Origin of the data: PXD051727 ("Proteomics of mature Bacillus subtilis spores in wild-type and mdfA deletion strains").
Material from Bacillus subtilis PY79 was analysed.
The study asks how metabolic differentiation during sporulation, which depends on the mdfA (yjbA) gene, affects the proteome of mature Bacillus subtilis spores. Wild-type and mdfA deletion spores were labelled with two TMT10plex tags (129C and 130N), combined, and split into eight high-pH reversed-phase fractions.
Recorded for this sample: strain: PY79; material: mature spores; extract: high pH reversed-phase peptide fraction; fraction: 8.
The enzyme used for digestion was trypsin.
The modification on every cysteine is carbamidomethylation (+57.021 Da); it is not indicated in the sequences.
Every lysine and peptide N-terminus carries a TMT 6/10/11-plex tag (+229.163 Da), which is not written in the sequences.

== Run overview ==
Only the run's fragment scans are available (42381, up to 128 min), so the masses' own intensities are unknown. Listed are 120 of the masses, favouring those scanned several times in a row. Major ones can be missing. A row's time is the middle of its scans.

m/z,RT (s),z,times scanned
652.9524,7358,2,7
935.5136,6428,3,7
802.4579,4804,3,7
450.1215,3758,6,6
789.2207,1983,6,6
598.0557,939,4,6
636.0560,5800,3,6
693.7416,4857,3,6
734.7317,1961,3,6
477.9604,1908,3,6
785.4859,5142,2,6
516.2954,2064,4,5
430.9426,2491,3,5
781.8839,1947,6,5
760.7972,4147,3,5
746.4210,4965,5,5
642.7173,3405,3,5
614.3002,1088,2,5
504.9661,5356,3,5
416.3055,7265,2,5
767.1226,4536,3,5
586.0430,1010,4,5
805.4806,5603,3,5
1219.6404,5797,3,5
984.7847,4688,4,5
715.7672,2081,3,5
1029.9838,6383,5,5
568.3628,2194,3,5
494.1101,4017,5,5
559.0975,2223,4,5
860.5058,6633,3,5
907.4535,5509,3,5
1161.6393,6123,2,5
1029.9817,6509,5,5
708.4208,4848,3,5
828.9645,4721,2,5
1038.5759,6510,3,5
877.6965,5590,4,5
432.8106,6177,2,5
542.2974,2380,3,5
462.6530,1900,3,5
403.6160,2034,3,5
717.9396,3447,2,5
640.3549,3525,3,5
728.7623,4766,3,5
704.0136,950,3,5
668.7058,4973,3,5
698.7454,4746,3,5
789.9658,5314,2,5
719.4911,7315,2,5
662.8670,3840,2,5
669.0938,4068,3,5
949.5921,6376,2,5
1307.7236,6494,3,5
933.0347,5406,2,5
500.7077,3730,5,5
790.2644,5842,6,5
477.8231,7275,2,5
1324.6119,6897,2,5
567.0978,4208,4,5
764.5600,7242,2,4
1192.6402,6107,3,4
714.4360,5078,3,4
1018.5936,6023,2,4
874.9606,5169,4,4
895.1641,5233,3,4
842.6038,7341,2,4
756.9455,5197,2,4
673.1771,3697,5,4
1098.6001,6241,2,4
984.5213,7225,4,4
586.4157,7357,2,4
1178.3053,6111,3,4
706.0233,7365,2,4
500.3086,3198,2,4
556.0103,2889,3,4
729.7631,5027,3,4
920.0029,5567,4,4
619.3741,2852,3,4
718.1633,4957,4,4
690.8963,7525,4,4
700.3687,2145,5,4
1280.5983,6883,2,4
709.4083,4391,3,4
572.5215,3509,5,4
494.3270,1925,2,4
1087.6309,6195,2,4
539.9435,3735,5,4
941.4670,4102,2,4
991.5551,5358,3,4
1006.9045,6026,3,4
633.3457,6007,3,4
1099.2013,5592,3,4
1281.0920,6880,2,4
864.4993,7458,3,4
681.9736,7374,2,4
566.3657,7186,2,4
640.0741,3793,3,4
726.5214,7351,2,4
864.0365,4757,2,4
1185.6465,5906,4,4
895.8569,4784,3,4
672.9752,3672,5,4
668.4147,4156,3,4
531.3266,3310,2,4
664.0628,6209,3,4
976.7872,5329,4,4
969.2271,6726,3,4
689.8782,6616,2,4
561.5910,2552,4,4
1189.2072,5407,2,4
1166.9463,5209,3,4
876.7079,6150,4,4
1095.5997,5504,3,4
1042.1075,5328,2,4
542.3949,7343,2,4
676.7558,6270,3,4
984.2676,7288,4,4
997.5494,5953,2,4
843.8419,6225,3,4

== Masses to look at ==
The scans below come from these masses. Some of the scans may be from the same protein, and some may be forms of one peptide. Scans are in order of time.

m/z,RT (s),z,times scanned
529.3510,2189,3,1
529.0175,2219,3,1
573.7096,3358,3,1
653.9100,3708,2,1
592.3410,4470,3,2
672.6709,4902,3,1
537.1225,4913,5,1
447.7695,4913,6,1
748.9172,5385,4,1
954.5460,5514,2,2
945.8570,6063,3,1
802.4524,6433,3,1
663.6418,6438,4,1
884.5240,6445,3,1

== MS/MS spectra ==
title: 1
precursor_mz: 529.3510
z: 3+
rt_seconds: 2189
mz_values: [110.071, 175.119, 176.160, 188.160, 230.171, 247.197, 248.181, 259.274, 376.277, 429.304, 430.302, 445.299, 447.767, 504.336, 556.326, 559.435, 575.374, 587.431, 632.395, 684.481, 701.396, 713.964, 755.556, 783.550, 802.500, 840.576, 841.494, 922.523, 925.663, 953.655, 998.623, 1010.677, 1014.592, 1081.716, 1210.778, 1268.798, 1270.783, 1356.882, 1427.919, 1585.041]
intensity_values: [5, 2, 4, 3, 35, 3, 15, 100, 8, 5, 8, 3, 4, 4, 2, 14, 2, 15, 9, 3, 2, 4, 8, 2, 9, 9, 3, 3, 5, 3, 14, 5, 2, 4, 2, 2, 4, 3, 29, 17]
Proposed peptide: KPVGLGAQK with an M+1 precursor (prob. 99%)
From: Uncharacterized protein YfmG (yfmG, O34722)
Peak assignments:
tag ion	230.171
y1	376.277
y2	504.336
a1	559.435
y3	575.374
b1	587.431
y4	632.395
b2	684.481
a3	755.556
b3	783.550
y6	802.500
b4	840.576
a5	925.663
b5	953.655
y8	998.623
b6	1010.677
b7	1081.716
parent	1585.041

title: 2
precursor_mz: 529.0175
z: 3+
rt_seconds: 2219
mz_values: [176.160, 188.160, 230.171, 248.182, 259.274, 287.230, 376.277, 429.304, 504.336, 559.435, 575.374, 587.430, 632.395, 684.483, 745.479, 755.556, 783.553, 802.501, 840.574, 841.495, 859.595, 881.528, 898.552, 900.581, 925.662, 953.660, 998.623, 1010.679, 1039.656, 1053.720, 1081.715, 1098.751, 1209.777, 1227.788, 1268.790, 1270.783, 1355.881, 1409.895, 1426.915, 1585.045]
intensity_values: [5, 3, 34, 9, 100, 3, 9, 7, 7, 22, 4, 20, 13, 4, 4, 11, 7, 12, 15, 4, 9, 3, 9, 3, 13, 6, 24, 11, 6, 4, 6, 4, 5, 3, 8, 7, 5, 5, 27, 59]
Proposed peptide: KPVGLGAQK (prob. 99%)
From: Uncharacterized protein YfmG (yfmG, O34722)
Peak assignments:
tag ion	230.171
y1	376.277
y2	504.336
a1	559.435
y3	575.374
b1	587.430
y4	632.395
b2	684.483
y5	745.479
a3	755.556
b3	783.553
y6	802.501
b4	840.574
a5	925.662
b5	953.660
y8	998.623
b6	1010.679
a7	1053.720
b7	1081.715
b8	1209.777
parent	1585.045

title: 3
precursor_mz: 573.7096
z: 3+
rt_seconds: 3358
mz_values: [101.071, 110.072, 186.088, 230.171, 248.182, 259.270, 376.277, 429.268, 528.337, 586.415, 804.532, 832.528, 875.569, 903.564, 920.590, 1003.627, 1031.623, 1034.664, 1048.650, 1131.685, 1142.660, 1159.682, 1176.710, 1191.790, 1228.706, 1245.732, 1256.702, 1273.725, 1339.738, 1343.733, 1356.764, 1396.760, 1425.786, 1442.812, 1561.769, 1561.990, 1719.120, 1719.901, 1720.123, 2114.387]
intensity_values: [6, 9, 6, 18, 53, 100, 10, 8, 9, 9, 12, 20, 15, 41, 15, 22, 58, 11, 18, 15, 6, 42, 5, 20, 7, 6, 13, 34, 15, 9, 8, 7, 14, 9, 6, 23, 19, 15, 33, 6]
Proposed peptide: QAVPFITKK (prob. 25%)
From: Glycerol-3-phosphate dehydrogenase [NAD(P)+] (gpsA, P46919), if the peptide is right
Peak assignments:
immonium Q	101.071
tag ion	230.171
y1	376.277
b2	429.268
b3	528.337
y6	1191.790
parent	1719.120
parent+i	1720.123

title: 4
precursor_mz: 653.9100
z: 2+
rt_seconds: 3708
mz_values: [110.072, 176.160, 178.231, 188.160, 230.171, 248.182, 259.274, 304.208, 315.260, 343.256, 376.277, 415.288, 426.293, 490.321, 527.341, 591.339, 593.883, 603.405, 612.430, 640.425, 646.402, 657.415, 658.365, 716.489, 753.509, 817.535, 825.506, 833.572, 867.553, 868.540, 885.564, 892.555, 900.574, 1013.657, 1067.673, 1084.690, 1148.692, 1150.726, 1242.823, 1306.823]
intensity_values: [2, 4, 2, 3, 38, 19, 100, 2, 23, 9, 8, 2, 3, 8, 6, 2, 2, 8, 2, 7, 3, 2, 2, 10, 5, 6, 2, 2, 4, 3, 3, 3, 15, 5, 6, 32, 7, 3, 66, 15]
Proposed peptide: IM(+15.99)TLLNK (prob. 99%)
From: Uncharacterized protein YfmG (yfmG, O34722)
Peak assignments:
tag ion	230.171
a1	315.260
b1	343.256
y1	376.277
b2-CH4SO	426.293
y2	490.321
b3-CH4SO	527.341
b3	591.339
y3	603.405
b4-CH4SO	640.425
y4	716.489
b5-CH4SO	753.509
y5	817.535
b6-CH4SO	867.553
y6-CH4SO	900.574
parent	1306.823

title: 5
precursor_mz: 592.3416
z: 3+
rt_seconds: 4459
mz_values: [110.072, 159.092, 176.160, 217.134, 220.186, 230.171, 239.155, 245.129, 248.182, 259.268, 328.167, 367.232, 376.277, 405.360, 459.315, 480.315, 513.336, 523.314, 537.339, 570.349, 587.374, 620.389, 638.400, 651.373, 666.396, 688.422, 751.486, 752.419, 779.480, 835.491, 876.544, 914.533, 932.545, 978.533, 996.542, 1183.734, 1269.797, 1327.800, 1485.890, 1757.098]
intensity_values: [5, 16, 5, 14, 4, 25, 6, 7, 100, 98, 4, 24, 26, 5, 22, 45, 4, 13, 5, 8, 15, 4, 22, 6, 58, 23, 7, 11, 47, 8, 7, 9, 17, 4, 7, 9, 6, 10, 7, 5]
Proposed peptide: HLWLPFTQM(+15.99)K (prob. 99%)
From: L-Lysine--8-amino-7-oxononanoate transaminase (bioK, P53555)
Peak assignments:
immonium H	110.072
immonium W	159.092
int(PF-CO)	217.134
tag ion	230.171
int(PF)	245.129
b1	367.232
y1	376.277
y2-CH4SO	459.315
b2	480.315
y2	523.314
y3-CH4SO	587.374
a3	638.400
y3	651.373
b3	666.396
y4-CH4SO	688.422
a4	751.486
y4	752.419
b4	779.480
y5-CH4SO	835.491
y6-CH4SO	932.545
y6-H2O	978.533
y6	996.542

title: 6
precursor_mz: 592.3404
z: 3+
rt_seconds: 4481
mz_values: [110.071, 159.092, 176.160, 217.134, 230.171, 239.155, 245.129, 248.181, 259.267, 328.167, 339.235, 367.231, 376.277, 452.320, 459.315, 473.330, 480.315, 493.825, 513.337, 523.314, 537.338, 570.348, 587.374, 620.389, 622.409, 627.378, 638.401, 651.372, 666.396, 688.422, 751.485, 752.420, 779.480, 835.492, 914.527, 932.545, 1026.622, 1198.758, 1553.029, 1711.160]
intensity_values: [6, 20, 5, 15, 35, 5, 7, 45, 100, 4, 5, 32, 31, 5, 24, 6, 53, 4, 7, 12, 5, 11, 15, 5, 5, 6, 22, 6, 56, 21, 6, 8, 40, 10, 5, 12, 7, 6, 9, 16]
Same precursor as scan 5 and at about the same time. Recurring here: scan 5's b1, b2, b3, b4, y1, y2, y3 and y4.
Proposed peptide: HLWLPFTQM(+15.99)K (prob. 99%)
From: L-Lysine--8-amino-7-oxononanoate transaminase (bioK, P53555)
Peak assignments:
immonium H	110.071
immonium W	159.092
int(PF-CO)	217.134
tag ion	230.171
int(PF)	245.129
a1	339.235
b1	367.231
y1	376.277
a2	452.320
y2-CH4SO	459.315
b2	480.315
y2	523.314
y3-CH4SO	587.374
a3	638.401
y3	651.372
b3	666.396
y4-CH4SO	688.422
a4	751.485
y4	752.420
b4	779.480
y5-CH4SO	835.492
y6-CH4SO	932.545

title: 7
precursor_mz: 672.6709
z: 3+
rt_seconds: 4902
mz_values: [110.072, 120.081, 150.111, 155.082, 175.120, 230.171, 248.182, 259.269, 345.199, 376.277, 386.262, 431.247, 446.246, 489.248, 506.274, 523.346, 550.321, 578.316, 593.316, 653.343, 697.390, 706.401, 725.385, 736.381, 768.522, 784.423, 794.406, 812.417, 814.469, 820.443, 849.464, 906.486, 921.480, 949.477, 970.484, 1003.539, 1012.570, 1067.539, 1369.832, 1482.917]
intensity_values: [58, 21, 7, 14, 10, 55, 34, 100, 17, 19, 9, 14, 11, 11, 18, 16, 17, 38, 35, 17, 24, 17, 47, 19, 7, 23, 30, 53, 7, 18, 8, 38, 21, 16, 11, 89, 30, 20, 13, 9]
Proposed peptide: GGSFFSHPGLM(+15.99)FPSFR (prob. 99%)
From: Uncharacterized protein YfmG (yfmG, O34722)
Peak assignments:
immonium H	110.072
immonium F	120.081
y1	175.120
tag ion	230.171
b3	431.247
y4-NH3	489.248
y4	506.274
a4	550.321
b4	578.316
y5	653.343
a5	697.390
b5	725.385
y6-CH4SO	736.381
a6	784.423
b6-H2O	794.406
b6	812.417
y7-CH4SO	849.464
y8-CH4SO	906.486
a7	921.480
b7	949.477
y8	970.484
y9-CH4SO	1003.539
y9	1067.539

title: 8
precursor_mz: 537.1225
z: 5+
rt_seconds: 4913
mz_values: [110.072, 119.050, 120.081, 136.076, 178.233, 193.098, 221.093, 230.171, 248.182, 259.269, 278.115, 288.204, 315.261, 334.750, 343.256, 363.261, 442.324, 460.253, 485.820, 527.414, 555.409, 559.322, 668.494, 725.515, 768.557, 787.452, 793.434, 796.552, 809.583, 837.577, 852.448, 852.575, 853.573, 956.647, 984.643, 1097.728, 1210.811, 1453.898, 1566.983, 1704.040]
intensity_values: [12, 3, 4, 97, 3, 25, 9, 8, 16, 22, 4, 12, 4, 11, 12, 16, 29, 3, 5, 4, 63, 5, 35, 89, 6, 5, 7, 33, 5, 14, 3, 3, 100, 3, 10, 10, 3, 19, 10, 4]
Proposed peptide: KLHFLLQDLHALPHVGDIR with an M+1 precursor (prob. 99%)
From: L-Lysine--8-amino-7-oxononanoate transaminase (bioK, P53555)
Peak assignments:
immonium H	110.072
immonium F	120.081
tag ion	230.171
y2	288.204
y4	460.253
y5	559.322
y7	793.434
a3	809.583
b3	837.577
a4	956.647
b4	984.643
b5	1097.728
b6	1210.811
b8	1453.898
b9	1566.983
b10	1704.040

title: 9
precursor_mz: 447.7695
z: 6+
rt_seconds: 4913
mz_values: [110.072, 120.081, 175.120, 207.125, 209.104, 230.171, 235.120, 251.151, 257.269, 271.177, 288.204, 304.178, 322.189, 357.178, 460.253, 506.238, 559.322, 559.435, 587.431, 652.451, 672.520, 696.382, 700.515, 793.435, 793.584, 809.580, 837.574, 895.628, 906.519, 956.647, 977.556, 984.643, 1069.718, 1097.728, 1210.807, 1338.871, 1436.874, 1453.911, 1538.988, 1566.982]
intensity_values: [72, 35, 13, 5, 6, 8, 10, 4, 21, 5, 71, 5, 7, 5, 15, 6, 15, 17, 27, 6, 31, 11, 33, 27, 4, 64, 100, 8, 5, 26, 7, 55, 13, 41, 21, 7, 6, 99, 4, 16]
Proposed peptide: KLHFLLQDLHALPHVGDIR with an M+1 precursor (prob. 99%)
From: L-Lysine--8-amino-7-oxononanoate transaminase (bioK, P53555)
Peak assignments:
immonium H	110.072
immonium F	120.081
y1	175.120
int(PH-CO)	207.125
int(HA)	209.104
tag ion	230.171
int(PH)	235.120
int(LH)	251.151
y2-NH3	271.177
y2	288.204
int(LHA)	322.189
int(LQD)	357.178
y4	460.253
int(PHVGD)	506.238
y5	559.322
a1	559.435
b1	587.431
a2	672.520
y6	696.382
b2	700.515
y7	793.435
a3	809.580
b3	837.574
y8	906.519
a4	956.647
y9	977.556
b4	984.643
b5	1097.728
b6	1210.807
b7	1338.871
b8-NH3	1436.874
b8	1453.911
a9	1538.988
b9	1566.982

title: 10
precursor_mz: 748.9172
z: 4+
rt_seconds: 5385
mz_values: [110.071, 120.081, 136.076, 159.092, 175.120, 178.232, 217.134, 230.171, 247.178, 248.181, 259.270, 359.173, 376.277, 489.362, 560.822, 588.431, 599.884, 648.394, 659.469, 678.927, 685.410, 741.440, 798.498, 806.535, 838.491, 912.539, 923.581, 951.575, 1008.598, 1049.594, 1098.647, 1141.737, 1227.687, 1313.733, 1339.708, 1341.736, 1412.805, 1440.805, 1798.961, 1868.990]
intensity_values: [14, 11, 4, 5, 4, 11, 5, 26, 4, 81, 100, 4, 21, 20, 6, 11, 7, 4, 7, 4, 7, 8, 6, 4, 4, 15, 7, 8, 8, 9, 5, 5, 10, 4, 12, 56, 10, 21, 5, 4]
Proposed peptide: RAFHPIFENVPFNSVN(+0.98)SFAVLK (prob. 85%)
From: Uncharacterized protein YfmG (yfmG, O34722)
Peak assignments:
immonium H	110.071
immonium F	120.081
tag ion	230.171
int(PFN)	359.173
y1	376.277
y2	489.362
y3	588.431
y4	659.469
b4	741.440
y5	806.535
b5	838.491
a6	923.581
b6	951.575
y7	1008.598
b7	1098.647
b8	1227.687
a9	1313.733
b9	1341.736
a10	1412.805
b10	1440.805
b13	1798.961

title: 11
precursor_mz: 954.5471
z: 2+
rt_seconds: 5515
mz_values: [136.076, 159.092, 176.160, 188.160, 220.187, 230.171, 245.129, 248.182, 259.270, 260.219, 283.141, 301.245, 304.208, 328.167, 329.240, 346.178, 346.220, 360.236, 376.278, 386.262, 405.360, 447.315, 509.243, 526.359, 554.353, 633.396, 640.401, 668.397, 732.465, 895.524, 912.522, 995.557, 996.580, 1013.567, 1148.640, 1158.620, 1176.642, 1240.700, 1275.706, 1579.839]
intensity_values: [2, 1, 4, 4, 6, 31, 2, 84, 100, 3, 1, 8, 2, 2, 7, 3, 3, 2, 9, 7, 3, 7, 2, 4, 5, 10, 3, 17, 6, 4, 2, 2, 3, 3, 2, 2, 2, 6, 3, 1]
Proposed peptide: VGPANPFTYVWAK (prob. 99%)
From: Uncharacterized protein YlbL (ylbL, O34470)
Peak assignments:
immonium Y	136.076
immonium W	159.092
tag ion	230.171
int(PAN)	283.141
a1	301.245
int(PFT-H2O)	328.167
b1	329.240
int(PFT)	346.178
y1	376.278
b2	386.262
y2	447.315
int(PFTY)	509.243
a4	526.359
b4	554.353
y3	633.396
a5	640.401
b5	668.397
y4	732.465
y5	895.524
b7	912.522
b8-H2O	995.557
y6	996.580
b8	1013.567
a9	1148.640
b9-H2O	1158.620
b9	1176.642
y8	1240.700
b10	1275.706

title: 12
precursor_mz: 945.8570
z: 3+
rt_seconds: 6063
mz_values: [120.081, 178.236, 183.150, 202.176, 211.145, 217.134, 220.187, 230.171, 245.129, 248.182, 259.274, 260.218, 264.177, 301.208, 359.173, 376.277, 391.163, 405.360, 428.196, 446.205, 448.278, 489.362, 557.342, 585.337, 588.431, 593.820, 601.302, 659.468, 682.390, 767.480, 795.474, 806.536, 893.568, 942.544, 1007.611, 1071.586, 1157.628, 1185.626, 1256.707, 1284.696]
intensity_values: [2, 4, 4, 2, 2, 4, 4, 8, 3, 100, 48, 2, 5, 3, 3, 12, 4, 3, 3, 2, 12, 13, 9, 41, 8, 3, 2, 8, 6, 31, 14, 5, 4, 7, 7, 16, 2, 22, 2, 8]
Relative to scan 10, the neutral mass is about 157.09 Da lighter. The peaks in common include scan 10's y1, y2, y3, y4 and y5.
Proposed peptide: AFHPIFENVPFNSVNSFAVLK (prob. 99%)
From: Uncharacterized protein YfmG (yfmG, O34722)
Peak assignments:
immonium F	120.081
int(PI-CO)	183.150
int(PI)	211.145
int(PF-CO)	217.134
tag ion	230.171
int(PF)	245.129
b1	301.208
int(PFN)	359.173
y1	376.277
int(FEN)	391.163
int(PFNS)	446.205
b2	448.278
y2	489.362
a3	557.342
b3	585.337
y3	588.431
int(PIFEN)	601.302
y4	659.468
b4	682.390
a5	767.480
b5	795.474
y5	806.536
y6	893.568
b6	942.544
y7	1007.611
b7	1071.586
a8	1157.628
b8	1185.626
a9	1256.707
b9	1284.696

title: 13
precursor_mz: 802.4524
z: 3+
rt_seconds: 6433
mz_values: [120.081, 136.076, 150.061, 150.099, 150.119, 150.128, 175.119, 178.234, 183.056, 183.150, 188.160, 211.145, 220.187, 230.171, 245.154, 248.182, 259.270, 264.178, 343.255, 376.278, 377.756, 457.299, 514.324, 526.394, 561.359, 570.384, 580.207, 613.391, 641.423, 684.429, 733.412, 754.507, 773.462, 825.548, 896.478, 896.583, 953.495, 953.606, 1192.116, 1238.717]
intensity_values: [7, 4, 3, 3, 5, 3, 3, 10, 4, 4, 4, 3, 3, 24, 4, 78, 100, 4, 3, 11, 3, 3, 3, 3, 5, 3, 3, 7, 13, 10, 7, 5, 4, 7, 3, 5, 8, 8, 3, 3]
Proposed peptide: NIIALAAGITDGLGYGDNAK (prob. 99%)
From: Glycerol-3-phosphate dehydrogenase [NAD(P)+] (gpsA, P46919)
Peak assignments:
immonium Y	136.076
tag ion	230.171
y1	376.278
b2	457.299
y3	561.359
b3	570.384
b4	641.423
y5	733.412
b5	754.507
b6	825.548
y6	896.478
b7	896.583
y7	953.495
b8	953.606

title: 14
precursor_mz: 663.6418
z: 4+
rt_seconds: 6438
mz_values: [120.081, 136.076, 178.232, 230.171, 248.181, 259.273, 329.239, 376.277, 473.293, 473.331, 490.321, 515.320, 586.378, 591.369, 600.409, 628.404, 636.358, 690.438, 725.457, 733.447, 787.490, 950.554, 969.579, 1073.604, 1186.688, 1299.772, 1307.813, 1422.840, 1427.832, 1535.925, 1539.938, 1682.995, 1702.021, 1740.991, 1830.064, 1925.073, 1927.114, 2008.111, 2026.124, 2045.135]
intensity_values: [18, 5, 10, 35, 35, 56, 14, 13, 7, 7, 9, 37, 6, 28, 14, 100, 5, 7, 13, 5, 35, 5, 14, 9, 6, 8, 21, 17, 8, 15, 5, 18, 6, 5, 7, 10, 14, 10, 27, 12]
Proposed peptide: VWLPPFFIDKYPVTNK (prob. 99%)
From: Uncharacterized protein YfmG (yfmG, O34722)
Peak assignments:
immonium F	120.081
immonium Y	136.076
tag ion	230.171
b1	329.239
y1	376.277
y2-NH3	473.293
y2	490.321
b2	515.320
int(IDK)	586.378
y3	591.369
a3	600.409
b3	628.404
int(DKY)	636.358
y4	690.438
b4	725.457
int(FIDK)	733.447
y5	787.490
y6	950.554
b6	969.579
y7	1307.813
y8	1422.840
y9	1535.925
y10	1682.995
b10	1702.021
y11	1830.064
y12	1927.114

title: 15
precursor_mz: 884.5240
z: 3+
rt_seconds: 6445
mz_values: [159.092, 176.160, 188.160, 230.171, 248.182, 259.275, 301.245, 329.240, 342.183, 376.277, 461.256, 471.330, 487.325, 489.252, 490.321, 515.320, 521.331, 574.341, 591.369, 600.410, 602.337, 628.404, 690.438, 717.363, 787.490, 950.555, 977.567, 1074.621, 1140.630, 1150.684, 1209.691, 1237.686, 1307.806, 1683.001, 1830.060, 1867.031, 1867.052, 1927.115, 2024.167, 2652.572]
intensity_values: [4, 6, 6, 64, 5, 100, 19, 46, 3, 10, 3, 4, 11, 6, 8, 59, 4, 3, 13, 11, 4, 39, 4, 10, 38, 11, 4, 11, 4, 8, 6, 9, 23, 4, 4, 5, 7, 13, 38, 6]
Same neutral mass as scan 14, in a different charge state and at about the same time. Shared peaks include scan 14's y3, y4, y5, y6, y7, y10, y11 and y12.
Proposed peptide: VWLPPFFIDKYPVTNK (prob. 99%)
From: Uncharacterized protein YfmG (yfmG, O34722)
Peak assignments:
immonium W	159.092
tag ion	230.171
a1	301.245
b1	329.240
int(PPF)	342.183
y1	376.277
a2	487.325
int(PPFF)	489.252
y2	490.321
b2	515.320
int(KY)	521.331
y3-NH3	574.341
y3	591.369
a3	600.410
int(PPFFI)	602.337
b3	628.404
y4	690.438
int(PPFFID)	717.363
y5	787.490
y6	950.555
int(PFFIDK)	977.567
y7	1307.806
y10	1683.001
y11	1830.060
y12	1927.115
y13	2024.167

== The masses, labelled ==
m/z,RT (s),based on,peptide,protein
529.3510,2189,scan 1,KPVGLGAQK with an M+1 precursor,yfmG
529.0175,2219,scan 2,KPVGLGAQK,yfmG
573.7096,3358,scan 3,QAVPFITKK (only a guess),"gpsA, if the peptide is right"
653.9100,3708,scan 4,IM(+15.99)TLLNK,yfmG
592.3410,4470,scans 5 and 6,HLWLPFTQM(+15.99)K,bioK
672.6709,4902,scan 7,GGSFFSHPGLM(+15.99)FPSFR,yfmG
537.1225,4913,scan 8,KLHFLLQDLHALPHVGDIR with an M+1 precursor,bioK
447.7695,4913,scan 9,KLHFLLQDLHALPHVGDIR with an M+1 precursor,bioK
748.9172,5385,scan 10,RAFHPIFENVPFNSVN(+0.98)SFAVLK,yfmG
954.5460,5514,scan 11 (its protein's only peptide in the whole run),VGPANPFTYVWAK,ylbL (rests on one peptide)
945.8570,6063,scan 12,AFHPIFENVPFNSVNSFAVLK,yfmG
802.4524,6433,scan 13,NIIALAAGITDGLGYGDNAK,gpsA
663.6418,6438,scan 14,VWLPPFFIDKYPVTNK,yfmG
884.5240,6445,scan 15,VWLPPFFIDKYPVTNK,yfmG

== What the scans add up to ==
- Scans 1, 2, 4, 7, 10, 12, 14 and 15: 6 peptides of Uncharacterized protein YfmG (yfmG, O34722). These scans cover residues 45-51, 141-149, 238-253 and 411-448 of its 487 residues.
- Scans 5, 6, 8 and 9: 2 peptides of L-Lysine--8-amino-7-oxononanoate transaminase (bioK, P53555). These scans cover residues 12-21 and 350-368 of its 448 residues.